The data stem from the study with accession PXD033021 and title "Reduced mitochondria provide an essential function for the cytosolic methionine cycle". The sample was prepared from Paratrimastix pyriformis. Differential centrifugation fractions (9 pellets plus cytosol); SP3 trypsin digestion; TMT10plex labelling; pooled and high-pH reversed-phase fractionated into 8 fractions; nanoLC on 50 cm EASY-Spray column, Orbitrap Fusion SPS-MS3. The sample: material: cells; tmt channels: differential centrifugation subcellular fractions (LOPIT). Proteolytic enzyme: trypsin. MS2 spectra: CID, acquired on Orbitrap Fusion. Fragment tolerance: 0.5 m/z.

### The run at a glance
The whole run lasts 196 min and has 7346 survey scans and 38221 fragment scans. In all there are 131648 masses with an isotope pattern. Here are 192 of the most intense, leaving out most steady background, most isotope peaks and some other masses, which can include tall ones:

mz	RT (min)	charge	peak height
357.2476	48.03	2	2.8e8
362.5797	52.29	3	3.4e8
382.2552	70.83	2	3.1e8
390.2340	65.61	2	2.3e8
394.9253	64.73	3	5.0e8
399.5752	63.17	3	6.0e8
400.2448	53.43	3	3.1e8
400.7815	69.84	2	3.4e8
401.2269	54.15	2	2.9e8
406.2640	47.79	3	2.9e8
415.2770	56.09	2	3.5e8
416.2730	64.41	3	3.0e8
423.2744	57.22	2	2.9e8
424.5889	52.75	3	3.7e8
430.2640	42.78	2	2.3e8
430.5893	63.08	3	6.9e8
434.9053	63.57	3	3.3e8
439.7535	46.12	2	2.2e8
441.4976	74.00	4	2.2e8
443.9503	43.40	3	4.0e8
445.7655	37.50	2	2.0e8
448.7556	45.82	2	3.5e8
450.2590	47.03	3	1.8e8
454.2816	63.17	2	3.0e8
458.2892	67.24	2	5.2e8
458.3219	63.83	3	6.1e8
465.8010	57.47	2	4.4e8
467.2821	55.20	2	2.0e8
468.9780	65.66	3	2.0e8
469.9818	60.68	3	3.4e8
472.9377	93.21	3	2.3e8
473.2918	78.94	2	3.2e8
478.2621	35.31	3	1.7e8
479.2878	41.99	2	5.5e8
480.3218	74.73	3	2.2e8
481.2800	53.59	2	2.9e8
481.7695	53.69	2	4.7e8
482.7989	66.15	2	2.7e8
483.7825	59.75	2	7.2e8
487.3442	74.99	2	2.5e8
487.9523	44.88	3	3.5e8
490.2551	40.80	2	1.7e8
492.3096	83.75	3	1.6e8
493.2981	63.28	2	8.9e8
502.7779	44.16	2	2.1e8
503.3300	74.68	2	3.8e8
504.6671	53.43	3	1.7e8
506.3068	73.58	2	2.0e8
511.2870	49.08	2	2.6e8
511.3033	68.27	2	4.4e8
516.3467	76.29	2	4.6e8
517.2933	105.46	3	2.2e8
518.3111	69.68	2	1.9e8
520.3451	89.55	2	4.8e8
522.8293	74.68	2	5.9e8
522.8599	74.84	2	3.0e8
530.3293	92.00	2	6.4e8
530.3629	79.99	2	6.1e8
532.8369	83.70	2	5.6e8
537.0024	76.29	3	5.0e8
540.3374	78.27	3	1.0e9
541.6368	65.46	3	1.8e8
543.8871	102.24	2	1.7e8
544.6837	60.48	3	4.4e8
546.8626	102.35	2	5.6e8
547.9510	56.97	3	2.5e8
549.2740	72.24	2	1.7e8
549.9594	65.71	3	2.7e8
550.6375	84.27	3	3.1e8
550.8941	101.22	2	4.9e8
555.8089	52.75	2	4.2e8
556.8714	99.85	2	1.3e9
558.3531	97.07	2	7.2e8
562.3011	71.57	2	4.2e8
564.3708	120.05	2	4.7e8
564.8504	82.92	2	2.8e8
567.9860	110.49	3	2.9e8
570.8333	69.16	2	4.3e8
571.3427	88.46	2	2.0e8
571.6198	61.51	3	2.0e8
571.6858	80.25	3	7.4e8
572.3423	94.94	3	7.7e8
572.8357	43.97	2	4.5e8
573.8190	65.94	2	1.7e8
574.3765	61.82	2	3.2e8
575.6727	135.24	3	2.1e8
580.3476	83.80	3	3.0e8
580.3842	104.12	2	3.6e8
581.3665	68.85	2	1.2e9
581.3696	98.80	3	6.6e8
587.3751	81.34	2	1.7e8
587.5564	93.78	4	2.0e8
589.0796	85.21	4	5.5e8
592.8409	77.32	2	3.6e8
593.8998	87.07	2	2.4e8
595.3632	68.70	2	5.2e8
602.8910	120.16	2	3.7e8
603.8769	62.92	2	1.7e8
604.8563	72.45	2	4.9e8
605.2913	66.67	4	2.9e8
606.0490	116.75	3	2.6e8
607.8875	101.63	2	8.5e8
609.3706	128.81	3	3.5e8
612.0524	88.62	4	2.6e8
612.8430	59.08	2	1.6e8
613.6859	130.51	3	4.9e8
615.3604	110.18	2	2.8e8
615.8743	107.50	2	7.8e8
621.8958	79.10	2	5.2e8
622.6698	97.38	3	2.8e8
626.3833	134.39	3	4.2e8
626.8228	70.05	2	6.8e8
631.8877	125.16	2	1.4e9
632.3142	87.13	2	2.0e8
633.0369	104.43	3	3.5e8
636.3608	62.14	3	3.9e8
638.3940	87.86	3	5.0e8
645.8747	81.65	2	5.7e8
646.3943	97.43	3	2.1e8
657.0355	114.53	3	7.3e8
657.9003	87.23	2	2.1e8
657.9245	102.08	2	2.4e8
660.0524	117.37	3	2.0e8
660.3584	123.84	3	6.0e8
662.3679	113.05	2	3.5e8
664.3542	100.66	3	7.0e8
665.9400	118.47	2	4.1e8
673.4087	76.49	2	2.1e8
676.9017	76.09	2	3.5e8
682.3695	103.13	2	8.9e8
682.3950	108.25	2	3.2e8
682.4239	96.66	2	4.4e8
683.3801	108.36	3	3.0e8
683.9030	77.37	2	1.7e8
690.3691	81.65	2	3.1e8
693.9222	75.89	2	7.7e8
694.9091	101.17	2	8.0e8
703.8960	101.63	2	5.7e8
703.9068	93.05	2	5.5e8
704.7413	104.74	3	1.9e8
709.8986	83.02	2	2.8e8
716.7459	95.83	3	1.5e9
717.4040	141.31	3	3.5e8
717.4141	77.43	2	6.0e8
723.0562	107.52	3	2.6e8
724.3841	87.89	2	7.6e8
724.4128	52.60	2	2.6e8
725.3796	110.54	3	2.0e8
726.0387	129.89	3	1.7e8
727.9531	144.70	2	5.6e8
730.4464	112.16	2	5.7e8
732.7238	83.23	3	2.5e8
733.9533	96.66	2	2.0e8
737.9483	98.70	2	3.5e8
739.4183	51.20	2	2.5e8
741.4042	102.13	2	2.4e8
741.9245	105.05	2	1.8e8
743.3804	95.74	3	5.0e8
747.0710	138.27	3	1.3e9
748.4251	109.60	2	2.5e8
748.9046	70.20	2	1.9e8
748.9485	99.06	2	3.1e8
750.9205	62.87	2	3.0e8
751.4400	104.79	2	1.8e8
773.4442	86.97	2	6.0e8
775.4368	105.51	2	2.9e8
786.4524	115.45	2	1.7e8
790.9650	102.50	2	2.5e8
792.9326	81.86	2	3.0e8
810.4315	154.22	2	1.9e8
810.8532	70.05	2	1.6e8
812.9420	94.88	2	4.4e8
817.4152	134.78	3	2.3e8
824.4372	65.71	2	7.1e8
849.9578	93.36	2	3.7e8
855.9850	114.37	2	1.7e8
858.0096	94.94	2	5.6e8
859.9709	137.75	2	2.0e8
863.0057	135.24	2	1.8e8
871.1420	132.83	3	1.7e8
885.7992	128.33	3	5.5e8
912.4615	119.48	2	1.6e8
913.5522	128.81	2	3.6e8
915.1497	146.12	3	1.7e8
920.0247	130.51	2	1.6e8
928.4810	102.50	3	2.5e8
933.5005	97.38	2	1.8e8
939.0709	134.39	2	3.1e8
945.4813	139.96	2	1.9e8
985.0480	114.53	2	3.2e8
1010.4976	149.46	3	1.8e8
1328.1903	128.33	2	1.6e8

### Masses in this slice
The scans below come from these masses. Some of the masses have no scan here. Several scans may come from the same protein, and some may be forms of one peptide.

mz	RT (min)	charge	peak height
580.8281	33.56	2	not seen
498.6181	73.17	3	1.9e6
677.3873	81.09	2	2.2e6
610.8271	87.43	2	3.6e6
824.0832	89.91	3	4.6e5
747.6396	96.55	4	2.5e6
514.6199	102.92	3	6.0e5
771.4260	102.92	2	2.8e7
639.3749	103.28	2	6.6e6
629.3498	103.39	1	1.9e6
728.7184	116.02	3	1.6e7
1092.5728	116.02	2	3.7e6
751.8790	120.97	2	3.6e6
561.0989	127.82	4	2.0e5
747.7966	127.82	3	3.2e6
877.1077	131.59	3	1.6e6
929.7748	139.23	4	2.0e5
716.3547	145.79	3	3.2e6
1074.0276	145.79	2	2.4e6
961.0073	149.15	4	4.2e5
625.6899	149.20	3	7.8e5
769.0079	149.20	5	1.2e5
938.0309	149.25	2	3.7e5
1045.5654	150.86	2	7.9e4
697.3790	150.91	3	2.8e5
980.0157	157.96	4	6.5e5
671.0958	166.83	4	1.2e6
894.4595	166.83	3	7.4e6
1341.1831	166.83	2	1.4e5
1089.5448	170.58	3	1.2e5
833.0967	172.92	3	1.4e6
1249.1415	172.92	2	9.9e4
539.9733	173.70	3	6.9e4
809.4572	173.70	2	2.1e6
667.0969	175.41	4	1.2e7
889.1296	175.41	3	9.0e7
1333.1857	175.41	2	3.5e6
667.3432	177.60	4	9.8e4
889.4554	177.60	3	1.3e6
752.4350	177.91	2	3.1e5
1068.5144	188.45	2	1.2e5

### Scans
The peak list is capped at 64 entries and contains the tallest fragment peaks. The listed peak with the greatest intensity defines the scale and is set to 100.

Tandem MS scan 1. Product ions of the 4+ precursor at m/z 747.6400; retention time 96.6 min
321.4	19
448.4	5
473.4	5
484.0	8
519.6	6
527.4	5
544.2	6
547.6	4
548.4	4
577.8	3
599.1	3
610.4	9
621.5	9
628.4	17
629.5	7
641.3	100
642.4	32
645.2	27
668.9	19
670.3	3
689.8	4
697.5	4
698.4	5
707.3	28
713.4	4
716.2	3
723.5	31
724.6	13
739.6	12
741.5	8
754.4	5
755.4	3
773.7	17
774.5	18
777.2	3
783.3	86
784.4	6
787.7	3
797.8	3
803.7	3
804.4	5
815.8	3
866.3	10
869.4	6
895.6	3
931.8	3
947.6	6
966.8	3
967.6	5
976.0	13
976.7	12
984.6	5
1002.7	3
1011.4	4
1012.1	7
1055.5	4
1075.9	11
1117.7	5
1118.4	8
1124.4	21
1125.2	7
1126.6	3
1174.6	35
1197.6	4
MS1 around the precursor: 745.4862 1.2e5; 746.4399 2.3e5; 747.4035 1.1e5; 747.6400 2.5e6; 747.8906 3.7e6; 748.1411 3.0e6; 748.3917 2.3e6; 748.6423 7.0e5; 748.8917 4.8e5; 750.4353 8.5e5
Peak assignments: y4 = 473.4, y5 +A = 544.2, y6 +P = 641.3, y6^2 = 321.4, y7 +I = 754.4, y8 +D = 869.4, y9 +D = 984.6, y10 +A = 1055.5, y11 +A = 1126.6, y17^2 = 947.6, y18^2 +G = 976.0, y19^2 +A = 1011.4, y21^2 +GA = 1075.9, y22^2 +P = 1124.4, b3 +[TMT6plex]-LIA = 527.4, b4 +T = 628.4, b5 +L = 741.5, b7 +PG = 895.6, b16^3 = 621.5, b19^3 +AAD = 707.3, b20^2 +D = 1117.7, b21^3 +I = 783.3, b4-18 = 610.4, b5-18 = 723.5, b17^3 or y18-18^3 = 645.2, b18^3 or y19-18^3 = 668.9, b15^2 or y16^2 = 866.3, b4 iso1 = 629.5, y6 iso1 = 642.4, b5-18 iso1 = 724.6, y7 iso1 = 755.4
ID: [TMT6plex]-LIATLPGAAGYQAHHMAADDIPASNPR
Probability correct: 99%

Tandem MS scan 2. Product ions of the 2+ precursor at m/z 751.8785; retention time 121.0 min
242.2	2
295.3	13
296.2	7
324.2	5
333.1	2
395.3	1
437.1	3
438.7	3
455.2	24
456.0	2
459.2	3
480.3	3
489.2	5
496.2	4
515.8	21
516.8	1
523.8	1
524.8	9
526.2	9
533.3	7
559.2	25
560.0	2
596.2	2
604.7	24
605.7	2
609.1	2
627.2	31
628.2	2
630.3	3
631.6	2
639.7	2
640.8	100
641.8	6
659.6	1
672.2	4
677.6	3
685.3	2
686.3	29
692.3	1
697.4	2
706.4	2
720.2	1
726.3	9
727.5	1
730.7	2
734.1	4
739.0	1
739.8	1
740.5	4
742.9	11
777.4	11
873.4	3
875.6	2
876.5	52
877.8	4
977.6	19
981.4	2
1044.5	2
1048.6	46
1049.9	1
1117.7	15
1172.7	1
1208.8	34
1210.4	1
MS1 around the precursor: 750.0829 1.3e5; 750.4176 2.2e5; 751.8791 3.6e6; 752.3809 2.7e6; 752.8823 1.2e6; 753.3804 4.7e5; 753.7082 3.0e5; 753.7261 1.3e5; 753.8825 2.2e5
Peak assignments: y2 +YL = 295.3, y3 +C[Carbamidomethyl] = 455.2, y4 +A = 526.2, y5 +T = 627.2, y6 +V = 726.3, y7 +F = 873.4, b2 +[TMT6plex]-TQ = 459.2, b4 +GN = 630.3, b5 +F = 777.4, b6 +V = 876.5, b7 +T = 977.6, b8 +A = 1048.6, b9 +C[Carbamidomethyl] = 1208.8, y3-18 = 437.1, parent-18^2 = 742.9, y3 iso1 = 456.0, y5 iso1 = 628.2, y6 iso1 = 727.5
ID: [TMT6plex]-TQGNFVTAC[Carbamidomethyl]YL
Probability correct: 99%

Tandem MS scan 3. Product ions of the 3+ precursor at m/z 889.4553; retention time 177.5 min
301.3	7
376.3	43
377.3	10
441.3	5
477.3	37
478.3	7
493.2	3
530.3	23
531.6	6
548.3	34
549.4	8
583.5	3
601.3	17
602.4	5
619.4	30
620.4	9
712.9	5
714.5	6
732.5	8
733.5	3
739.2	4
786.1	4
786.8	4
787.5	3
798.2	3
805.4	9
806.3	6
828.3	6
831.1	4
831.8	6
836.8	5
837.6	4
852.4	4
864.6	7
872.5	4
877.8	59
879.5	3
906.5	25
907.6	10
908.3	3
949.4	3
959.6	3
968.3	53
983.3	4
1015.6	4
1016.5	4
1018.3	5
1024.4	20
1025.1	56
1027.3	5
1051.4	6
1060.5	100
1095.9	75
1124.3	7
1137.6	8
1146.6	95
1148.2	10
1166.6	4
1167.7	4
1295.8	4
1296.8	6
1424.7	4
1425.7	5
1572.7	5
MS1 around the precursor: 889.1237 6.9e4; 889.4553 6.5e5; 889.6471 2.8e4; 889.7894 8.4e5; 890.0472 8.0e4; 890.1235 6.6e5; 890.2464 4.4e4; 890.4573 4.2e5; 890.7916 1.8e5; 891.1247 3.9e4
Peak assignments: y1 +K[TMT6plex] = 376.3, y2 +T = 477.3, y3 +A = 548.3, y4 +A = 619.4, y5 +L = 732.5, y6 +F = 879.5, b1 +[TMT6plex]-A = 301.3, b5 = 805.4, b6 +T = 906.5, b8 +PY = 1166.6, b9 +Q[Deamidated] = 1295.8, b10 +E = 1424.7, b10^2 = 712.9, b14^2 = 968.3, b15^2 +L = 1024.4, b17^2 +AA = 1095.9, y3-18 = 530.3, y4-18 = 601.3, y5-18 = 714.5, b5-18 = 787.5, b15-18^2 = 1015.6, y1 iso1 = 377.3, y2 iso1 = 478.3, y3 iso1 = 549.4, y4 iso1 = 620.4, y5 iso1 = 733.5, b5 iso1 = 806.3, b6 iso1 = 907.6
ID: [TMT6plex]-APFEMTPYQ[Deamidated]EFTDFLAATK[TMT6plex]
Probability correct: 95%

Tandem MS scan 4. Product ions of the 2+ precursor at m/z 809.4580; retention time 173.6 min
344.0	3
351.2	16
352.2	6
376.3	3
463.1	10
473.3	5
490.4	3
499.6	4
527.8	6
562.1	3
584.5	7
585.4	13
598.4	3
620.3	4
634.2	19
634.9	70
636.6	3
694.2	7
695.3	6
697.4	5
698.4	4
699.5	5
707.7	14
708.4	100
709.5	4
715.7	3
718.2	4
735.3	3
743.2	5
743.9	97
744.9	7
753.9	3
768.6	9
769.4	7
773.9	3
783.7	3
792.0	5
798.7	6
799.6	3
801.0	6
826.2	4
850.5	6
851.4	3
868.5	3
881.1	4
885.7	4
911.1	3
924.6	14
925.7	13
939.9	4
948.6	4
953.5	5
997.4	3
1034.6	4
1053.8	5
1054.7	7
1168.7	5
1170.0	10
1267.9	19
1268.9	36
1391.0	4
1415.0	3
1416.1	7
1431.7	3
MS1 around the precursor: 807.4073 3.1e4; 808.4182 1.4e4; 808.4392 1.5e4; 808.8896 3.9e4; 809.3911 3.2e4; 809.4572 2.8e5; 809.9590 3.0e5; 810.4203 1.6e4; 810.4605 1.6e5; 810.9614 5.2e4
Peak assignments: y3 +FAN = 351.2, y6 +EDV = 694.2, y8 +GV = 850.5, y10 +LA = 1034.6, b3 +[TMT6plex]-LLQ = 584.5, b5 +LA = 768.6, b7 +GV = 924.6, b8 +E = 1053.8, b9 +D = 1168.7, b10 +V = 1267.9, b11 +F = 1415.0, y8 iso1 = 851.4
ID: [TMT6plex]-LLQLAGVEDVFAN
Probability correct: 85%
Other candidates: other (15%)

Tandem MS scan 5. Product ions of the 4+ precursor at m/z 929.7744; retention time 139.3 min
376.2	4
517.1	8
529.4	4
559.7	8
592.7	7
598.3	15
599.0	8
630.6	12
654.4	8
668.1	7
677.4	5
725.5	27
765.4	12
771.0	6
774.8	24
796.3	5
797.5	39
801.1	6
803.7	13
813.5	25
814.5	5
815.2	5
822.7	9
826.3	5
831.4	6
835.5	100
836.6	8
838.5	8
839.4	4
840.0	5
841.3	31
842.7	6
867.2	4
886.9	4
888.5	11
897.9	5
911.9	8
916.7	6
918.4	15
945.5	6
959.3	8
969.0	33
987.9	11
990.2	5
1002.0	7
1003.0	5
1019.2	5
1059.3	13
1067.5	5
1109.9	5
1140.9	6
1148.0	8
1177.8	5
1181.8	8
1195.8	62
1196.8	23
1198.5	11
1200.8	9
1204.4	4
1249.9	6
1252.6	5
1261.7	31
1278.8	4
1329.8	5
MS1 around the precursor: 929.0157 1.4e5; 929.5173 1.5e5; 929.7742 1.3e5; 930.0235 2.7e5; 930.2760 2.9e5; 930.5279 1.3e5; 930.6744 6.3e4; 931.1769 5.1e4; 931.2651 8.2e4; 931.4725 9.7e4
Peak assignments: y7 = 813.5, y11 = 1195.8, y11^2 = 598.3, b13^2 = 888.5, b18^3 = 774.8, b19^3 +S = 803.7, b20^2 +I = 1261.7, b20^3 = 841.3, b24^3 = 969.0, b9^2 or b17^3 = 725.5, y7 iso1 = 814.5, y11 iso1 = 1196.8
ID: [TMT6plex]-K[TMT6plex]VAHAC[Carbamidomethyl]LNPGGIVILGDFSIPDGLPQAQLTR
Probability correct: 98%

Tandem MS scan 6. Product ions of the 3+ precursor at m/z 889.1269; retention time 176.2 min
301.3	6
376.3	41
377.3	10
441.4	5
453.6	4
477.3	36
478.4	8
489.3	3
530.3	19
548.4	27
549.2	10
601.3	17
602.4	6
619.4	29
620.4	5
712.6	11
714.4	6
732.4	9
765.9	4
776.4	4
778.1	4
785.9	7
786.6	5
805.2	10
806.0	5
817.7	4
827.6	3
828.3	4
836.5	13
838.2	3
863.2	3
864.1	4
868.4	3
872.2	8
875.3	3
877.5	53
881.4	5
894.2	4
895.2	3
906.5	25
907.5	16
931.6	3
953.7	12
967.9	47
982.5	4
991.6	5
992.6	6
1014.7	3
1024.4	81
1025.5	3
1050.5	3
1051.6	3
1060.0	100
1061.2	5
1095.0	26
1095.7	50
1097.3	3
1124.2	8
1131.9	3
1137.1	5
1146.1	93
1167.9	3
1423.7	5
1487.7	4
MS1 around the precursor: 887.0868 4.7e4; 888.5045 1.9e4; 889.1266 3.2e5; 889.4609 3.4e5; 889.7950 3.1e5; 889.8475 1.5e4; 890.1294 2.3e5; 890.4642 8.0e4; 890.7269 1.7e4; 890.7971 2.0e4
Compared with scan 3, this peptide measures about 0.99 Da lighter. Shared peaks include scan 3's b10^2, b14^2, b15^2, y1, y2, y3, y4 and y5.
Peak assignments: y1 +K[TMT6plex] = 376.3, y2 +T = 477.3, y3 +A = 548.4, y4 +A = 619.4, y5 +L = 732.4, y8 +TDF = 1095.7, y16^2 = 1061.2, b1 +[TMT6plex]-A = 301.3, b6 = 906.5, b10 = 1423.7, b10^2 = 712.6, b11^2 +F = 785.9, b12^2 +T = 836.5, b13^2 +D = 894.2, b14^2 +F = 967.9, b15^2 +L = 1024.4, b16^2 +A = 1060.0, b17^2 +A = 1095.0, y3-18 = 530.3, y4-18 = 601.3, y5-18 = 714.4, y13-17^2 = 872.2, b16-18^2 = 1050.5, y1 iso1 = 377.3, y2 iso1 = 478.4, y3 iso1 = 549.2, y4 iso1 = 620.4, b6 iso1 = 907.5
ID: [TMT6plex]-APFEMTPYQEFTDFLAATK[TMT6plex]
Probability correct: 99%

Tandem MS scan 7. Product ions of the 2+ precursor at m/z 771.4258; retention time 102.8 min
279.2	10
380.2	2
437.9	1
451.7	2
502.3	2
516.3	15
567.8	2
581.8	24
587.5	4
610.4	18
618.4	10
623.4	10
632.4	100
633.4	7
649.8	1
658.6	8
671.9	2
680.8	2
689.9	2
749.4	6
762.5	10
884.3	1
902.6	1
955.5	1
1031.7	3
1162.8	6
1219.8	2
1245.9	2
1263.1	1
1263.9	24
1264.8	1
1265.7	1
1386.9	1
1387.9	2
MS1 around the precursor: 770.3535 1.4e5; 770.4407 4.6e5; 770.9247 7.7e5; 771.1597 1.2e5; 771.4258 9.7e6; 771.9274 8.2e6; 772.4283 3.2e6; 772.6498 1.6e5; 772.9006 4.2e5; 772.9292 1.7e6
Peak assignments: y2 +PY = 279.2, y3 +T = 380.2, b1 +[TMT6plex]-K[TMT6plex] = 587.5, b2 +A = 658.6, b5 +PFE = 1031.7, b5^2 = 516.3, b6 +M = 1162.8, b6^2 = 581.8, b7 +T = 1263.9, b7^2 = 632.4, b7-18 = 1245.9, b7-18^2 or y5-17 = 623.4, parent-18^2 = 762.5, b7 iso1 = 1264.8
ID: [TMT6plex]-K[TMT6plex]APFEMTPY
Probability correct: 99%

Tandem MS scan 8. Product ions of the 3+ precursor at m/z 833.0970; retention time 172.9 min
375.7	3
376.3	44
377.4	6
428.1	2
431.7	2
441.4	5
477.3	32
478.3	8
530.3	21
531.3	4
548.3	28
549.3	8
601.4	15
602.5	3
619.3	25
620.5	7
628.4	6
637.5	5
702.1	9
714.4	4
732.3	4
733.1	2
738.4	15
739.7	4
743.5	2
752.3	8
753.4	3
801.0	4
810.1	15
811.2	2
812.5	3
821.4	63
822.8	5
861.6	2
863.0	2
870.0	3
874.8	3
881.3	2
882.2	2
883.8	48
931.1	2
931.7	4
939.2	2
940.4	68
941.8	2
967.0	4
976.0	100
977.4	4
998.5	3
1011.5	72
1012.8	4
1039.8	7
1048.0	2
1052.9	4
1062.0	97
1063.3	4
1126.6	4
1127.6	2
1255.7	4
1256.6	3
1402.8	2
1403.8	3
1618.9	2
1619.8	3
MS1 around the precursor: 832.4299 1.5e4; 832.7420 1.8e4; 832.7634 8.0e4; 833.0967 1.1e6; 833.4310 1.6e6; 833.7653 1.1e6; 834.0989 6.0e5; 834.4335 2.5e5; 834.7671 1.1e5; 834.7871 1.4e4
Compared with scan 6, the neutral mass is about 168.09 Da lighter. Recurring here: scan 6's y1, y2 and y5. Shifted by that mass, divided by the ion's charge: scan 6's b6 to 738.4 (b4 here), b10 to 1255.7 (b8 here), b10^2 to 628.4 (b8^2 here), b11^2 to 702.1 (b9^2 here), b12^2 to 752.3 (b10^2 here).
Peak assignments: y1 +K[TMT6plex] = 376.3, y2 +T = 477.3, y5 +LAA = 732.3, b3 +[TMT6plex]-FEM = 637.5, b4 +T = 738.4, b6 +PY = 998.5, b7 +Q = 1126.6, b8 +E = 1255.7, b8^2 = 628.4, b9 +F = 1402.8, b9^2 = 702.1, b10^2 +T = 752.3, b11 +D = 1618.9, b11^2 = 810.1, b12^2 +F = 883.8, b13^2 +L = 940.4, b14^2 +A = 976.0, y3-18 = 530.3, y4-18 = 601.4, y5-18 = 714.4, y6-18 = 861.6, b10-18^2 = 743.5, b11-18^2 = 801.0, y3 or y8^2 = 548.3, y4 or b3-18 = 619.3, b7 iso1 = 1127.6, b8 iso1 = 1256.6
ID: [TMT6plex]-FEMTPYQEFTDFLAATK[TMT6plex]
Probability correct: 99%

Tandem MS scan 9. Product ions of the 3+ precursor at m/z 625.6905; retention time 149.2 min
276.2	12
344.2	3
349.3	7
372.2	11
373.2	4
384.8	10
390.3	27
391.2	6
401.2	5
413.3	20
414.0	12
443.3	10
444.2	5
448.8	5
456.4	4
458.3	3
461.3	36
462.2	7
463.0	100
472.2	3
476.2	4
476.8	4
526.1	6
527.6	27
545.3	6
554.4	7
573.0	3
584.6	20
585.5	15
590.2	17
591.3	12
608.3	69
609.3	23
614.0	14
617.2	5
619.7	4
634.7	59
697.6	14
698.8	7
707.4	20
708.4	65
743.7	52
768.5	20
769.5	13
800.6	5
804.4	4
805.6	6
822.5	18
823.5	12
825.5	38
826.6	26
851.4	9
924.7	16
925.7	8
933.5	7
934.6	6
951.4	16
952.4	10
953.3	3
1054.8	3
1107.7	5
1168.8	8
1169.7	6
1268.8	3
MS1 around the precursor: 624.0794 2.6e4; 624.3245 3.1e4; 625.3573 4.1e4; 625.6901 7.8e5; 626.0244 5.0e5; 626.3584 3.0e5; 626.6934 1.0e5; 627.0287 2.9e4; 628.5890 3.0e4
Compared with scan 4, this peptide measures about 257.15 Da heavier. The peaks in common include scan 4's b3, b5, b7 and b9. Shifted by that mass: scan 4's y3 to 608.3 (y5 here), y6 to 951.4 (y8 here), y8 to 1107.7 (y10 here).
Peak assignments: y2 +TR = 276.2, y3 +N = 390.3, y4 +A = 461.3, y5 +F = 608.3, y6 +V = 707.4, y7 +D = 822.5, y8 +E = 951.4, y8^2 = 476.2, y9^2 +V = 526.1, y10 +G = 1107.7, y10^2 = 554.4, b2 +[TMT6plex]-LL = 456.4, b3 +Q = 584.6, b4 +L = 697.6, b5 +A = 768.5, b5^2 = 384.8, b6 +G = 825.5, b6^2 = 413.3, b7 +V = 924.7, b7^2 = 463.0, b8^2 +E = 527.6, b9 +D = 1168.8, b10^2 +V = 634.7, b11^2 +F = 708.4, b12^2 +A = 743.7, b13^2 +N = 800.6, b14^2 +T = 851.4, y3-18 = 372.2, y4-18 = 443.3, y8-18 = 933.5, y10-18^2 = 545.3, y3 iso1 = 391.2, y4 iso1 = 462.2, y5 iso1 = 609.3, b4 iso1 = 698.8, y7 iso1 = 823.5, b6 iso1 = 826.6, b7 iso1 = 925.7, y8 iso1 = 952.4, b9 iso1 = 1169.7
ID: [TMT6plex]-LLQLAGVEDVFANTR
Probability correct: 99%

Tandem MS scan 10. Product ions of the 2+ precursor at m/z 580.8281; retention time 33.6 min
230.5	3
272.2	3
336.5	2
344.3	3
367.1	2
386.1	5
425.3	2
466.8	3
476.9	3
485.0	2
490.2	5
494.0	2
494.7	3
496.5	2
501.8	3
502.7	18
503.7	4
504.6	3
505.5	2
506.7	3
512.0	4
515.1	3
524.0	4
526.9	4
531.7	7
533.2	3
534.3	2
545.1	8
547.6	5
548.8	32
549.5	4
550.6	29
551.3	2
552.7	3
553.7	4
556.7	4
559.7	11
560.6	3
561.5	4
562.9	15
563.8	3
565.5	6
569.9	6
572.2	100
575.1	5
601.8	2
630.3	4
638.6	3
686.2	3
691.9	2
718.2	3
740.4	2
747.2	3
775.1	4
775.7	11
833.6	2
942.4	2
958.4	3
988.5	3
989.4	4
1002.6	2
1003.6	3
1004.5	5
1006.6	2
Peak assignments: y2 +PR = 272.2, y5 +FGG = 533.2, y8 +GAG = 718.2, b2-18 = 425.3, parent-18^2 = 572.2
ID: [TMT6plex]-RGGAGFGGPR
Probability correct: 98%

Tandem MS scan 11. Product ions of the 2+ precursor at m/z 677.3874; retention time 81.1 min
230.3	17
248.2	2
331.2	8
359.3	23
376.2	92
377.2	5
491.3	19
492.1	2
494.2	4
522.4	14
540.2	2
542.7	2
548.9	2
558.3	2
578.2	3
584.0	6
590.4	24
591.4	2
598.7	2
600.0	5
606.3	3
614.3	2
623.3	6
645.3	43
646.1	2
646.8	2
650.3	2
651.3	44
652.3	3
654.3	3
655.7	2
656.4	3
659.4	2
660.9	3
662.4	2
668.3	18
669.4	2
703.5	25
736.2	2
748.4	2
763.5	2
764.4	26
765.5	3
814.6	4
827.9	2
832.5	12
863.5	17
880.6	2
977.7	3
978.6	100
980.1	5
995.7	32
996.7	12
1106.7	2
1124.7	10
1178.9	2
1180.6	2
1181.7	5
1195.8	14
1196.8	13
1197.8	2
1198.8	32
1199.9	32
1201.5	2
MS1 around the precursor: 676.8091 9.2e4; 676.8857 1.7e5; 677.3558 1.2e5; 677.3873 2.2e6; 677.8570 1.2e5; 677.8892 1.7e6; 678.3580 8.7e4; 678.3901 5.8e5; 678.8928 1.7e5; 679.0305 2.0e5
Peak assignments: y1 +K[TMT6plex] = 376.2, y2 +D = 491.3, y3 +V = 590.4, y4 +I = 703.5, y5 +Q[Deamidated] = 832.5, y6 +Y = 995.7, b1 +[TMT6plex]-E = 359.3, b2 +Y = 522.4, b3 +Q[Deamidated] = 651.3, b4 +I = 764.4, b5 +V = 863.5, b6 +D = 978.6, y5-18 = 814.6, y6-18 = 977.7, a1 = 331.2, a2 = 494.2, a3 = 623.3, parent-18^2 = 668.3, y1 iso1 = 377.2, y2 iso1 = 492.1, y3 iso1 = 591.4, b3 iso1 = 652.3, b4 iso1 = 765.5, y6 iso1 = 996.7
ID: [TMT6plex]-EYQ[Deamidated]IVDK[TMT6plex]
Probability correct: 99%

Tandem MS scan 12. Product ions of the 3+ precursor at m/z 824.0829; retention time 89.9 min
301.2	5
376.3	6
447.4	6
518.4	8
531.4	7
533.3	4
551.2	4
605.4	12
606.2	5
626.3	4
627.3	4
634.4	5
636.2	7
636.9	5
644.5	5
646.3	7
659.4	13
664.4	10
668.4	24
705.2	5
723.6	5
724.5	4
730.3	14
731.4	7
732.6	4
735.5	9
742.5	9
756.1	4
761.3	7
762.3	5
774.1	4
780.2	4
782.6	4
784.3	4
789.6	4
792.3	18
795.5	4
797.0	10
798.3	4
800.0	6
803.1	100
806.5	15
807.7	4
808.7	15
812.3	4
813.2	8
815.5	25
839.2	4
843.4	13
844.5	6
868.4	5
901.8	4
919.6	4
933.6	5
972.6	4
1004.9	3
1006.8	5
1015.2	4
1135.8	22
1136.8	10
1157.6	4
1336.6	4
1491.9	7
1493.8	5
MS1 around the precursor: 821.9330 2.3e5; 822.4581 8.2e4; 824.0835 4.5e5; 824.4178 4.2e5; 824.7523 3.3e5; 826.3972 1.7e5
Peak assignments: y1 +K[TMT6plex] = 376.3, y2 +A = 447.4, y3 +A = 518.4, y4 +S = 605.4, y5 +H = 742.5, y10^2 = 668.4, b5 = 730.3, b6 +I = 843.4, b14^2 = 933.6, y10-18^2 = 659.4, a6 = 815.5, y4 iso1 = 606.2, b5 iso1 = 731.4, b6 iso1 = 844.5
ID: [TMT6plex]-NVTADIYEPSDM[Oxidation]FHSAAK[TMT6plex]
Probability correct: 99%

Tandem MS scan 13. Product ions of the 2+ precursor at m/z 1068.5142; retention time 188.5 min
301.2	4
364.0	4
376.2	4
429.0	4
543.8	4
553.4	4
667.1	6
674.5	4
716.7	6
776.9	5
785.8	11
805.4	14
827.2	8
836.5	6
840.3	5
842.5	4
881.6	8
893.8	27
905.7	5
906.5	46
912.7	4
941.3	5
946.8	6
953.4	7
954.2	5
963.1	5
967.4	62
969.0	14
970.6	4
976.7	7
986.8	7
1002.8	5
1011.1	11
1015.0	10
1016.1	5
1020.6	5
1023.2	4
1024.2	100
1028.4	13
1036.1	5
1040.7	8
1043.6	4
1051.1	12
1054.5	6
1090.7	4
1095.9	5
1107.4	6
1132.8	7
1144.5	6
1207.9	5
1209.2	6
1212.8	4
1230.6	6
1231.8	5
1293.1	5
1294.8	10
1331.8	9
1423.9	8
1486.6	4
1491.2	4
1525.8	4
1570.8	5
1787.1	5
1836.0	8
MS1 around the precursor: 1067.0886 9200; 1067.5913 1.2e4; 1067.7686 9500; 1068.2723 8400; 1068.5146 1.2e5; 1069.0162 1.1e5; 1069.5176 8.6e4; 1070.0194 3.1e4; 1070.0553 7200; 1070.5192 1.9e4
Compared with scan 6, this peptide measures about 529.35 Da lighter. The peaks in common include scan 6's b1, b6 and b10.
Peak assignments: y7 = 842.5, y8 +Q = 970.6, y10 +PY = 1230.6, y11 +T = 1331.8, y15 = 1836.0, b1 +[TMT6plex]-A = 301.2, b4 +PFE = 674.5, b5 +M = 805.4, b6 +T = 906.5, b9 +PYQ = 1294.8, b10 +E = 1423.9, b11 +F = 1570.8, b13 +TD = 1787.1, y10-18 = 1212.8, y10 iso1 = 1231.8
ID: [TMT6plex]-APFEMTPYQEFTDFLA
Probability correct: 99%

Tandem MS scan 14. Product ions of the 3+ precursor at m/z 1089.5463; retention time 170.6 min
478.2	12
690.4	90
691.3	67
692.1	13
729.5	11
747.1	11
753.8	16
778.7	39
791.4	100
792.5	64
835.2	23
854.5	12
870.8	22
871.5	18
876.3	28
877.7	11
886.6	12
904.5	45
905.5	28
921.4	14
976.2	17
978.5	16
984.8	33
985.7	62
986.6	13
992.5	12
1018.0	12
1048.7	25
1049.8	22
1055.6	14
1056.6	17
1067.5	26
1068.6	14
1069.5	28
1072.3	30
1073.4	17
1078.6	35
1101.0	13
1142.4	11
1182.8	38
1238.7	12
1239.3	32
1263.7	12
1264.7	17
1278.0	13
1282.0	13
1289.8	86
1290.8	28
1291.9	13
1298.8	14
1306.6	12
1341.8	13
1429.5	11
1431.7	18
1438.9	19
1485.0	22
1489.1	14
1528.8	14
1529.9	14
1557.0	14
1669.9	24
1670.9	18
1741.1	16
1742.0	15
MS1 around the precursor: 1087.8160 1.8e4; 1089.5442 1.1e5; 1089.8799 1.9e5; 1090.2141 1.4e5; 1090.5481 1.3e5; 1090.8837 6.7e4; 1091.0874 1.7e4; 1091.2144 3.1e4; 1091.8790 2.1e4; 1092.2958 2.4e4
Peak assignments: y3 +LW[Trp->Kynurenin]R = 478.2, y5 +PD = 690.4, y6 +T = 791.4, y7 +L = 904.5, y8 +Y = 1067.5, b6 = 876.3, b13^2 = 835.2, b14^2 +A = 870.8, b16^2 +QT = 984.8, b20^2 = 1238.7, b16-18^2 = 976.2, b18^2 or y18-18^2 = 1101.0, y6 iso1 = 792.5, y7 iso1 = 905.5, y8 iso1 = 1068.6
ID: [TMT6plex]-TQGNFVTAC[Carbamidomethyl]YLALAQTC[Carbamidomethyl]AYLTPDLW[Trp->Kynurenin]R
Probability correct: 40%
Other candidates: other (60%)

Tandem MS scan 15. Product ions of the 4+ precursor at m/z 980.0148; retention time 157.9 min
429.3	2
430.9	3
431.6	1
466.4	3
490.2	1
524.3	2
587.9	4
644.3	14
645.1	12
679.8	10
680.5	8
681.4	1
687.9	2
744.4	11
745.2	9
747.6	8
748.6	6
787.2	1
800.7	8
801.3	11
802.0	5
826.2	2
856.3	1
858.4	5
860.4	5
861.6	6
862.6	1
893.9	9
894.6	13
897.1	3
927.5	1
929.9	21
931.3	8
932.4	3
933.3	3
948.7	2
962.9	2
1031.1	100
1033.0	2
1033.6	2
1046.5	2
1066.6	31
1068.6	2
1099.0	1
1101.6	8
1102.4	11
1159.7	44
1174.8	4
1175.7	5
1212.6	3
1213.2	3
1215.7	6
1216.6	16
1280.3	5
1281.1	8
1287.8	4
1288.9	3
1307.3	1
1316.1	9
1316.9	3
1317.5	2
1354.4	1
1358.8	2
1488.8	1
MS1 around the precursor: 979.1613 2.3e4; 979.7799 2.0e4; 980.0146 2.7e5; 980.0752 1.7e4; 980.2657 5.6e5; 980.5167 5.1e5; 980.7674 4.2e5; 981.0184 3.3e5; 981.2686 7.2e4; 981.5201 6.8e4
Peak assignments: y17^2 = 861.6, y23^2 = 1101.6, y25^2 +ID = 1215.7, y26^2 +E = 1280.3, b5 = 860.4, b6 +A = 931.3, b9^2 +DQL = 644.3, b10 +A = 1358.8, b10^2 = 679.8, b11^2 +E = 744.4, b14^2 +IDA = 893.9, b23-18^2 or y27^2 = 1316.1
ID: [TMT6plex]-LFQEIADQLAEIDAAPVAAARPEGPAQAQAQAEAAR
Probability correct: 90%

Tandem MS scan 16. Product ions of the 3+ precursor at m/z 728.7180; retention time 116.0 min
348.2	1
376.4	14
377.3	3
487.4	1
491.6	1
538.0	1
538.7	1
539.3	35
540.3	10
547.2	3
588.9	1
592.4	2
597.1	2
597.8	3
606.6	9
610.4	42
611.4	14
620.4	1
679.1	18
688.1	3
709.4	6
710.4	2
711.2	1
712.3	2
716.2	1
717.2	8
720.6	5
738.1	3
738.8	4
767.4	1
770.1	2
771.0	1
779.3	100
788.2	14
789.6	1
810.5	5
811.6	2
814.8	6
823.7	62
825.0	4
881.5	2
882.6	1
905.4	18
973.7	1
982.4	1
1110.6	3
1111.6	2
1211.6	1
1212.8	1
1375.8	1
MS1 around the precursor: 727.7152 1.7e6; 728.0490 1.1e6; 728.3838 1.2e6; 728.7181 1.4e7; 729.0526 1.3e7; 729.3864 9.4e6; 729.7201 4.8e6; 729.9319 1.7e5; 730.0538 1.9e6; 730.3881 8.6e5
Peak assignments: y1 +K[TMT6plex] = 376.4, y2 +Y = 539.3, y3 +A = 610.4, y5 +TV = 810.5, b7 = 1110.6, b8 +T = 1211.6, b8^2 = 606.6, b9^2 +Y = 688.1, b11^2 +TV = 788.2, b12^2 +A = 823.7, b13^2 +Y = 905.4, b9-18^2 = 679.1, b11-18^2 = 779.3, y2 iso1 = 540.3, y3 iso1 = 611.4, y5 iso1 = 811.6, b7 iso1 = 1111.6
ID: [TMT6plex]-FDQFNTQTYTVAYK[TMT6plex]
Probability correct: 99%

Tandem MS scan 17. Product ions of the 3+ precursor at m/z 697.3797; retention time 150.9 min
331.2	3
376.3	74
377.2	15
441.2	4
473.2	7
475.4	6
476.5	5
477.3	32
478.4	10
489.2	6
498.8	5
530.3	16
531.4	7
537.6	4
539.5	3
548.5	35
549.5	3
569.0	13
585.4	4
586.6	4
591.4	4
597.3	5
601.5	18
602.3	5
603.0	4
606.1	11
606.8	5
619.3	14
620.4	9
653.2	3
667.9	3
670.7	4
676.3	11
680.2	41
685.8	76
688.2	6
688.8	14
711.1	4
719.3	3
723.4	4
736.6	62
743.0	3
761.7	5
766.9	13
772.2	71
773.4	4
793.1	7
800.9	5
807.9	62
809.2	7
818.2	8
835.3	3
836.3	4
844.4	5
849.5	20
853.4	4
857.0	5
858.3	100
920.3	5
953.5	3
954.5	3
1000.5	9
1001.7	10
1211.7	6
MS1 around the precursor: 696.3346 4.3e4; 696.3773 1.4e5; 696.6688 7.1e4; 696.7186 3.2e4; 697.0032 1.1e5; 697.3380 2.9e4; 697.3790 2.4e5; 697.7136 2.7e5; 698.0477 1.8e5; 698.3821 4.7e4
Relative to scan 8, this peptide measures about 407.15 Da lighter. The peaks in common include scan 8's y1 and y2. Moved by the same mass, divided by the ion's charge: that scan's b4 to 331.2 (b1 here), b6 to 591.4 (b3 here), b7 to 719.3 (b4 here), b11 to 1211.7 (b8 here), b11^2 to 606.1 (b8^2 here).
Peak assignments: y1 +K[TMT6plex] = 376.3, y2 +T = 477.3, y4 +AA = 619.3, b1 +[TMT6plex]-T = 331.2, b3 +PY = 591.4, b4 +Q = 719.3, b8 = 1211.7, b8^2 = 606.1, b9^2 +F = 680.2, b10^2 +L = 736.6, b11^2 +A = 772.2, b12^2 +A = 807.9, b13^2 +T = 858.3, y3-18 = 530.3, y4-18 = 601.5, y3 or y8^2 = 548.5, y1 iso1 = 377.2, y2 iso1 = 478.4, y4-18 iso1 = 602.3
ID: [TMT6plex]-TPYQEFTDFLAATK[TMT6plex]
Probability correct: 99%

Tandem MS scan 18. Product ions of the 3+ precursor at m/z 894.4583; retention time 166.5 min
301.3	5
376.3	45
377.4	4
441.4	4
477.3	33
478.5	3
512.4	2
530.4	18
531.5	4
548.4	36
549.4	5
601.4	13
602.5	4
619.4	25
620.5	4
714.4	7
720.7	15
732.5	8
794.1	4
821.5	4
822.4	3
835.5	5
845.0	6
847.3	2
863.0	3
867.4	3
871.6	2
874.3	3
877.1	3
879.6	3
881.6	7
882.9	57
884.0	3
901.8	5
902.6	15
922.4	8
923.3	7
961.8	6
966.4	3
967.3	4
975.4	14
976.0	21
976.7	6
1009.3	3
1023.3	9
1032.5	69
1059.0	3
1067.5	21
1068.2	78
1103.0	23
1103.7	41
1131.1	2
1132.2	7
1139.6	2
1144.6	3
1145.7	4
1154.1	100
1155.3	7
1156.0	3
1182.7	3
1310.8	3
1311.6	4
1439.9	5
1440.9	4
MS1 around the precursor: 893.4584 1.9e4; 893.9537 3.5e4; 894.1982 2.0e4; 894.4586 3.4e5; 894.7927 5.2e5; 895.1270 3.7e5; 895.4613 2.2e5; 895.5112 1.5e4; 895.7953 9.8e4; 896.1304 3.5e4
Relative to scan 6, this peptide measures about 15.99 Da heavier. Shared peaks include that scan's b1, y1, y2, y3, y4 and y5. Shifted by that mass, divided by the ion's charge: scan 6's b6 to 922.4, b10^2 to 720.7, b16^2 to 1067.5, b17^2 to 1103.0.
Peak assignments: y1 +K[TMT6plex] = 376.3, y2 +T = 477.3, y3 +A = 548.4, y4 +A = 619.4, y5 +L = 732.5, y6 +F = 879.6, b1 +[TMT6plex]-A = 301.3, b5 = 821.5, b6 +T = 922.4, b10^2 = 720.7, b14^2 = 975.4, b16^2 +LA = 1067.5, b17^2 +A = 1103.0, y3-18 = 530.4, y4-18 = 601.4, y5-18 = 714.4, b12-18^2 = 835.5, b14-18^2 = 966.4, b15-18^2 = 1023.3, b18-18^2 = 1144.6, y1 iso1 = 377.4, y2 iso1 = 478.5, y3-18 iso1 = 531.5, y3 iso1 = 549.4, y4-18 iso1 = 602.5, y4 iso1 = 620.5
ID: [TMT6plex]-APFEM[Oxidation]TPYQEFTDFLAATK[TMT6plex]
Probability correct: 99%

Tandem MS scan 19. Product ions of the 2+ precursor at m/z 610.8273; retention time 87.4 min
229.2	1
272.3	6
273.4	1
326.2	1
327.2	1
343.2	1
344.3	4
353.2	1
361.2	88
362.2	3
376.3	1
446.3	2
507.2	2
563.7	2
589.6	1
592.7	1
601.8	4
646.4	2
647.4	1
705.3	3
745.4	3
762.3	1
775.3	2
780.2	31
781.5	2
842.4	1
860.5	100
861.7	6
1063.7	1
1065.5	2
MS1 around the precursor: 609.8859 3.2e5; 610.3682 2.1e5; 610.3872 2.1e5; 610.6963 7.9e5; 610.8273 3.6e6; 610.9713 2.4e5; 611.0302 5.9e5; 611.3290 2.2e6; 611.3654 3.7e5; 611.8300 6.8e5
Peak assignments: y2 +WR = 361.2, b4 = 646.4, b5 +V = 745.4, b6 +D = 860.5, y2-17 = 344.3, b6-18 = 842.4, parent-18^2 = 601.8, y2 iso1 = 362.2, b4 iso1 = 647.4, b6 iso1 = 861.7
ID: [TMT6plex]-SESLVDWR
Probability correct: 75%
Other candidates: other (25%)

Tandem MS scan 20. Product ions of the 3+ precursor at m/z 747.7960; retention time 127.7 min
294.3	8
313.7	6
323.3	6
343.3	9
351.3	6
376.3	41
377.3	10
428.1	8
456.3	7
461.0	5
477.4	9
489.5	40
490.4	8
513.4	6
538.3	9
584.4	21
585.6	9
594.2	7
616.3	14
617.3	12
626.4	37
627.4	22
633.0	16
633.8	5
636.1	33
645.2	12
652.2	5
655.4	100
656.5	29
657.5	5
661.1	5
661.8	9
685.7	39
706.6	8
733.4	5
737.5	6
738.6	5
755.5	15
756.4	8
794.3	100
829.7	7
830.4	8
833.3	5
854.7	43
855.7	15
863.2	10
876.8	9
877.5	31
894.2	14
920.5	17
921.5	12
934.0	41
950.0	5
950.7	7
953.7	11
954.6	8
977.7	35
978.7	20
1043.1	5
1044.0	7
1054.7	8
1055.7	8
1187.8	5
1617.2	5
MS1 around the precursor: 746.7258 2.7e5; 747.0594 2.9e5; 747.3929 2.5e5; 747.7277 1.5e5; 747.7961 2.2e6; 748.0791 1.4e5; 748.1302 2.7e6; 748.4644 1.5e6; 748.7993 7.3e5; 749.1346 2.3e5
Peak assignments: y1 +K[TMT6plex] = 376.3, y3 +HI = 626.4, y3^2 = 313.7, y4 +E = 755.5, y5 +V = 854.7, y5^2 = 428.1, y6 +V = 953.7, y6^2 = 477.4, y7 +T = 1054.7, y9^2 +PL = 633.0, y10^2 +G = 661.8, y13^2 +PPA = 794.3, y14^2 +A = 829.7, y17^2 +IGA = 950.0, b1 +[TMT6plex]-L = 343.3, b2 +I = 456.3, b3 +G = 513.4, b4 +A = 584.4, b5 +A = 655.4, b8 +PPA = 920.5, b8^2 = 461.0, b9 +G = 977.7, b10^2 +P = 538.3, b11 +L = 1187.8, b12^2 +T = 645.2, b16^2 = 876.8, b17^2 +I = 934.0, y4-18 = 737.5, b12-18^2 = 636.1, b13-18^2 = 685.7, y2 or b9^2 = 489.5, y1 iso1 = 377.3, b5 iso1 = 656.5, y4 iso1 = 756.4, y5 iso1 = 855.7, b8 iso1 = 921.5, y6 iso1 = 954.6, b9 iso1 = 978.7
ID: [TMT6plex]-LIGAAPPAGPLTVVEHIK[TMT6plex]
Probability correct: 99%

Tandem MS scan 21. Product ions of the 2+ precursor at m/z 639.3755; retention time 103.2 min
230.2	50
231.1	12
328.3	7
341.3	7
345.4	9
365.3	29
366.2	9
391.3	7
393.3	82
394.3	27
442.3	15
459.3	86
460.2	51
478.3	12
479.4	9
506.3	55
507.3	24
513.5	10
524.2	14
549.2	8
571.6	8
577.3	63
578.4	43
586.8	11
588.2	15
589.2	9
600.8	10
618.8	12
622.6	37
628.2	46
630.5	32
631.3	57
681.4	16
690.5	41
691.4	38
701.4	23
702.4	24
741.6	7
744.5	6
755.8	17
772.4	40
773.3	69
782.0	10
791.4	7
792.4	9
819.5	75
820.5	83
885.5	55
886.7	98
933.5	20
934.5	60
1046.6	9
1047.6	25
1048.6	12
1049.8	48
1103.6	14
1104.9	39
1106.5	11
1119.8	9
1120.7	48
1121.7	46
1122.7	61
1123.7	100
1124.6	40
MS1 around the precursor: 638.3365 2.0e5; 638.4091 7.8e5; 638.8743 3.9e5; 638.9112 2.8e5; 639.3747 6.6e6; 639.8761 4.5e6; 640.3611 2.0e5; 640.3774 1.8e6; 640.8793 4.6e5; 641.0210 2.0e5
Peak assignments: y4 = 459.3, y4^2 = 230.2, y5 +E = 588.2, y6 +L = 701.4, y7 +A = 772.4, y8 +L = 885.5, b1 +[TMT6plex]-Y = 393.3, b2 +L = 506.3, b3 +A = 577.3, b4 +L = 690.5, b5 +E = 819.5, b6 +N = 933.5, b7 +L = 1046.6, b8 +G = 1103.6, y3-17 = 328.3, y4-17 = 442.3, a1 = 365.3, a2 = 478.3, a3 = 549.2, a5 = 791.4, parent-18^2 = 630.5, b1 iso1 = 394.3, b2 iso1 = 507.3
ID: [TMT6plex]-YLALENLGR
Probability correct: 99%

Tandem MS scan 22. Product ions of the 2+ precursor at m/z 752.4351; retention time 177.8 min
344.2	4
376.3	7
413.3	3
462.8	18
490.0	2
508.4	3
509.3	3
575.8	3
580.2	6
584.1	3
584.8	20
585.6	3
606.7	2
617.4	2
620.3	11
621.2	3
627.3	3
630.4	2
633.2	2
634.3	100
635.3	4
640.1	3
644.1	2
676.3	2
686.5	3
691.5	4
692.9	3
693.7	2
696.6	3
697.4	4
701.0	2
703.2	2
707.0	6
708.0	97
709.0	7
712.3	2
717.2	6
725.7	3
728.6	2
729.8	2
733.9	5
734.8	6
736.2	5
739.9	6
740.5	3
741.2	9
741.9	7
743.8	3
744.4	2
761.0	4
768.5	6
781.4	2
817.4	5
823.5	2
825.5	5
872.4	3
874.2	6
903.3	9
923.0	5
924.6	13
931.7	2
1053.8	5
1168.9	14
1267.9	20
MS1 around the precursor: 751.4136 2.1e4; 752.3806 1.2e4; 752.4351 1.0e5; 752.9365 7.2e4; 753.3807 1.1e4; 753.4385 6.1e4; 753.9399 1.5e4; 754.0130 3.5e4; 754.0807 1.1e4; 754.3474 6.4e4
Against scan 4, the neutral mass is about 114.05 Da lighter. Shared peaks include that scan's b5, b7, b8, b9 and b10.
Peak assignments: b5 = 768.5, b6 +G = 825.5, b7 +V = 924.6, b8 +E = 1053.8, b9 +D = 1168.9, b10 +V = 1267.9, a5 = 740.5
ID: [TMT6plex]-LLQLAGVEDVFA
Probability correct: 90%

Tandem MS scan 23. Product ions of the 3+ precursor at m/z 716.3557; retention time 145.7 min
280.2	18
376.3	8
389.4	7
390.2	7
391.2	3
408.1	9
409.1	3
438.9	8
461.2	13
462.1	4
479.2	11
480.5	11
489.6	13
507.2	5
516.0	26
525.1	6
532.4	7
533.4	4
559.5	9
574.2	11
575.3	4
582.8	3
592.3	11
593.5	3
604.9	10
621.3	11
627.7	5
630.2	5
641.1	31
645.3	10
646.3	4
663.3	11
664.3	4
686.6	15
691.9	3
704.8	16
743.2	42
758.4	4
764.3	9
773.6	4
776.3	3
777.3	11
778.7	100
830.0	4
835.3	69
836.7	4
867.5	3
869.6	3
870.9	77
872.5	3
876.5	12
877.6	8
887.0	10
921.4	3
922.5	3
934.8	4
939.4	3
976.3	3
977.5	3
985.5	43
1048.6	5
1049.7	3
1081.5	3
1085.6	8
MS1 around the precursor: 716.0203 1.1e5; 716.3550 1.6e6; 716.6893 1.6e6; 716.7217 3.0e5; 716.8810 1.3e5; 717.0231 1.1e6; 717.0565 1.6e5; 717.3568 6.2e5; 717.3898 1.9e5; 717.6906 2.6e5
Compared with scan 2, this peptide measures about 644.30 Da heavier. The peaks in common include scan 2's b5, b6, b7 and b8. Moved by the same mass: that scan's y2 to 939.4 (y8 here).
Peak assignments: y2 +TC[Carbamidomethyl] = 280.2, y3 +Q = 408.1, y4 +A = 479.2, y5 +L = 592.3, y6 +A = 663.3, y8 +YL = 939.4, b5 = 777.3, b6 +V = 876.5, b7 +T = 977.5, b8 +A = 1048.6, b9^2 +C[Carbamidomethyl] = 604.9, b10^2 +Y = 686.6, b11^2 +L = 743.2, b12^2 +A = 778.7, b13^2 +L = 835.3, b14^2 +A = 870.9, y3-18 = 390.2, y4-18 = 461.2, y5-18 = 574.2, y6-18 = 645.3, y7-18 = 758.4, y9-18 = 1081.5, b8-18^2 = 516.0, y3 iso1 = 409.1, y4-18 iso1 = 462.1, y6 iso1 = 664.3, b6 iso1 = 877.6, b8 iso1 = 1049.7
ID: [TMT6plex]-TQGNFVTAC[Carbamidomethyl]YLALAQTC[Carbamidomethyl]
Probability correct: 99%

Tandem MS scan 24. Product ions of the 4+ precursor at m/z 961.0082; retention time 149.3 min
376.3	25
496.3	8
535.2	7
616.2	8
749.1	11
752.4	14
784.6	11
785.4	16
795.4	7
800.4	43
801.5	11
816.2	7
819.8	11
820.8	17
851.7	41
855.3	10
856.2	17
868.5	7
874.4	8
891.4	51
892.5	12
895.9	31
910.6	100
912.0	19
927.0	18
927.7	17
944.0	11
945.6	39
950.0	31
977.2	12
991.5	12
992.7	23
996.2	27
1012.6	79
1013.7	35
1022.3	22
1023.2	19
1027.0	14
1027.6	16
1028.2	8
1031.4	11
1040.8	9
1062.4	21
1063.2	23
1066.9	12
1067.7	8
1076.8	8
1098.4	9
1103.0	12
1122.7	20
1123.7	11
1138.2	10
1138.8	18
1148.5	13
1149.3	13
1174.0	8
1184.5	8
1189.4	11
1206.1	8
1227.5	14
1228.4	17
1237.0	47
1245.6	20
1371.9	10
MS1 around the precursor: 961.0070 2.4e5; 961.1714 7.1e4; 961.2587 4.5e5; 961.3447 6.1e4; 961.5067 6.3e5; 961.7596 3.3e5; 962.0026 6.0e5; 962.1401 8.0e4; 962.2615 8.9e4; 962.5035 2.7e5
Peak assignments: y14^2 = 749.1, y15^2 +A = 784.6, y18^2 +AAA = 891.4, y20^2 +TA = 977.2, y21^2 +V = 1027.0, y22^2 +A = 1062.4, y24^2 +TA = 1148.5, y26^2 +SA = 1227.5, b6 = 752.4, b9 +PAA = 991.5, b12^2 +PAA = 616.2, b22^2 = 1031.4, b23^2 +A = 1066.9, b22-18^2 = 1022.3
ID: [TMT6plex]-AIPAVAPAAPAASASATAAVTAAAAAAPALGALC[Carbamidomethyl]AAC[Carbamidomethyl]HER
Probability correct: 90%

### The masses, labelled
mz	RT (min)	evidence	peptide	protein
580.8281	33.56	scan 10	[TMT6plex]-RGGAGFGGPR	Small ribosomal subunit protein uS5 (A0ABQ9YN29)
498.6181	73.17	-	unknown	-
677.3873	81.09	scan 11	[TMT6plex]-EYQ[Deamidated]IVDK[TMT6plex]	Small ribosomal subunit protein uS5 (A0ABQ9YN29)
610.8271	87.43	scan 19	[TMT6plex]-SESLVDWR (uncertain)	ATP-dependent RNA helicase RhlE (A0ABQ8UGM7), if the peptide is right
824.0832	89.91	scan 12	[TMT6plex]-NVTADIYEPSDM[Oxidation]FHSAAK[TMT6plex]	Uncharacterized protein (A0ABQ8UQP4)
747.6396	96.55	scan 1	[TMT6plex]-LIATLPGAAGYQAHHMAADDIPASNPR	Uncharacterized protein (A0ABQ8UQP4)
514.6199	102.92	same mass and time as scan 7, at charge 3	[TMT6plex]-K[TMT6plex]APFEMTPY	Small ribosomal subunit protein uS5 (A0ABQ9YN29)
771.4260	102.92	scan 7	[TMT6plex]-K[TMT6plex]APFEMTPY	Small ribosomal subunit protein uS5 (A0ABQ9YN29)
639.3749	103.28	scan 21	[TMT6plex]-YLALENLGR	ATP-dependent RNA helicase RhlE (A0ABQ8UGM7)
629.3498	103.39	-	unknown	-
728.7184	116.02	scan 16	[TMT6plex]-FDQFNTQTYTVAYK[TMT6plex]	Uncharacterized protein (A0ABQ8UQP4)
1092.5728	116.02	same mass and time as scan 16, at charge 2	[TMT6plex]-FDQFNTQTYTVAYK[TMT6plex]	Uncharacterized protein (A0ABQ8UQP4)
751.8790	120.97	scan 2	[TMT6plex]-TQGNFVTAC[Carbamidomethyl]YL	Small ribosomal subunit protein uS5 (A0ABQ9YN29)
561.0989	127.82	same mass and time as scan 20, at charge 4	[TMT6plex]-LIGAAPPAGPLTVVEHIK[TMT6plex]	ATP-dependent RNA helicase RhlE (A0ABQ8UGM7)
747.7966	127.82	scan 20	[TMT6plex]-LIGAAPPAGPLTVVEHIK[TMT6plex]	ATP-dependent RNA helicase RhlE (A0ABQ8UGM7)
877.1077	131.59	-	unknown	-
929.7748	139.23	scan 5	[TMT6plex]-K[TMT6plex]VAHAC[Carbamidomethyl]LNPGGIVILGDFSIPDGLPQAQLTR	Uncharacterized protein (A0ABQ8UQP4)
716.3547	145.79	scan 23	[TMT6plex]-TQGNFVTAC[Carbamidomethyl]YLALAQTC[Carbamidomethyl]	Small ribosomal subunit protein uS5 (A0ABQ9YN29)
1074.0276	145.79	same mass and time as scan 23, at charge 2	[TMT6plex]-TQGNFVTAC[Carbamidomethyl]YLALAQTC[Carbamidomethyl]	Small ribosomal subunit protein uS5 (A0ABQ9YN29)
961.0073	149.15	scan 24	[TMT6plex]-AIPAVAPAAPAASASATAAVTAAAAAAPALGALC[Carbamidomethyl]AAC[Carbamidomethyl]HER	ATP-dependent RNA helicase RhlE (A0ABQ8UGM7)
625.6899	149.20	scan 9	[TMT6plex]-LLQLAGVEDVFANTR	Small ribosomal subunit protein uS5 (A0ABQ9YN29)
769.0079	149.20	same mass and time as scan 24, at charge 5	[TMT6plex]-AIPAVAPAAPAASASATAAVTAAAAAAPALGALC[Carbamidomethyl]AAC[Carbamidomethyl]HER	ATP-dependent RNA helicase RhlE (A0ABQ8UGM7)
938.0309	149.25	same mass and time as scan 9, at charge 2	[TMT6plex]-LLQLAGVEDVFANTR	Small ribosomal subunit protein uS5 (A0ABQ9YN29)
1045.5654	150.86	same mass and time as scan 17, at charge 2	[TMT6plex]-TPYQEFTDFLAATK[TMT6plex]	Small ribosomal subunit protein uS5 (A0ABQ9YN29)
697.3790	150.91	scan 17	[TMT6plex]-TPYQEFTDFLAATK[TMT6plex]	Small ribosomal subunit protein uS5 (A0ABQ9YN29)
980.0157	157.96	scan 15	[TMT6plex]-LFQEIADQLAEIDAAPVAAARPEGPAQAQAQAEAAR	ATP-dependent RNA helicase RhlE (A0ABQ8UGM7)
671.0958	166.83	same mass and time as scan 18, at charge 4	[TMT6plex]-APFEM[Oxidation]TPYQEFTDFLAATK[TMT6plex]	Small ribosomal subunit protein uS5 (A0ABQ9YN29)
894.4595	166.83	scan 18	[TMT6plex]-APFEM[Oxidation]TPYQEFTDFLAATK[TMT6plex]	Small ribosomal subunit protein uS5 (A0ABQ9YN29)
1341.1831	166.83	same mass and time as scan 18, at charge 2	[TMT6plex]-APFEM[Oxidation]TPYQEFTDFLAATK[TMT6plex]	Small ribosomal subunit protein uS5 (A0ABQ9YN29)
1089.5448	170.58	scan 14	[TMT6plex]-TQGNFVTAC[Carbamidomethyl]YLALAQTC[Carbamidomethyl]AYLTPDLW[Trp->Kynurenin]R (only a guess)	Small ribosomal subunit protein uS5 (A0ABQ9YN29), if the peptide is right
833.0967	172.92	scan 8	[TMT6plex]-FEMTPYQEFTDFLAATK[TMT6plex]	Small ribosomal subunit protein uS5 (A0ABQ9YN29)
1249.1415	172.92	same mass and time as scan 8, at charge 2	[TMT6plex]-FEMTPYQEFTDFLAATK[TMT6plex]	Small ribosomal subunit protein uS5 (A0ABQ9YN29)
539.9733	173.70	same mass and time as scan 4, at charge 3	[TMT6plex]-LLQLAGVEDVFAN	Small ribosomal subunit protein uS5 (A0ABQ9YN29)
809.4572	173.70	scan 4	[TMT6plex]-LLQLAGVEDVFAN	Small ribosomal subunit protein uS5 (A0ABQ9YN29)
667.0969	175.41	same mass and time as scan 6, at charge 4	[TMT6plex]-APFEMTPYQEFTDFLAATK[TMT6plex]	Small ribosomal subunit protein uS5 (A0ABQ9YN29)
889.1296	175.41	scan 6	[TMT6plex]-APFEMTPYQEFTDFLAATK[TMT6plex]	Small ribosomal subunit protein uS5 (A0ABQ9YN29)
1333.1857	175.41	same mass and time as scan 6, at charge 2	[TMT6plex]-APFEMTPYQEFTDFLAATK[TMT6plex]	Small ribosomal subunit protein uS5 (A0ABQ9YN29)
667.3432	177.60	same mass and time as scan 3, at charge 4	[TMT6plex]-APFEMTPYQ[Deamidated]EFTDFLAATK[TMT6plex]	Small ribosomal subunit protein uS5 (A0ABQ9YN29)
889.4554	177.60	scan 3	[TMT6plex]-APFEMTPYQ[Deamidated]EFTDFLAATK[TMT6plex]	Small ribosomal subunit protein uS5 (A0ABQ9YN29)
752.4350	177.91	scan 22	[TMT6plex]-LLQLAGVEDVFA	Small ribosomal subunit protein uS5 (A0ABQ9YN29)
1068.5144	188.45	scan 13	[TMT6plex]-APFEMTPYQEFTDFLA	Small ribosomal subunit protein uS5 (A0ABQ9YN29)

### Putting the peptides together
- Scans 1, 5, 12 and 16: 4 peptides of Uncharacterized protein (PAPYR_5081, A0ABQ8UQP4). These scans cover residues 9-22, 64-108 and 141-171 of its 235 residues.
- Scans 2, 3, 4, 6, 7, 8, 9, 10, 11, 13, 17, 18, 22 and 23: 12 peptides of Small ribosomal subunit protein uS5 (PAPYR_3438, A0ABQ9YN29). These scans cover residues 11-20, 80-86, 204-218, 223-239 and 249-268 of its 270 residues. Scan 14 may belong here too.
- Scans 15, 20, 21 and 24: 4 peptides of ATP-dependent RNA helicase RhlE (PAPYR_6451, A0ABQ8UGM7). These scans cover residues 1183-1200, 1222-1230, 1473-1512 and 1574-1609 of its 1858 residues. Scan 19 may belong here too.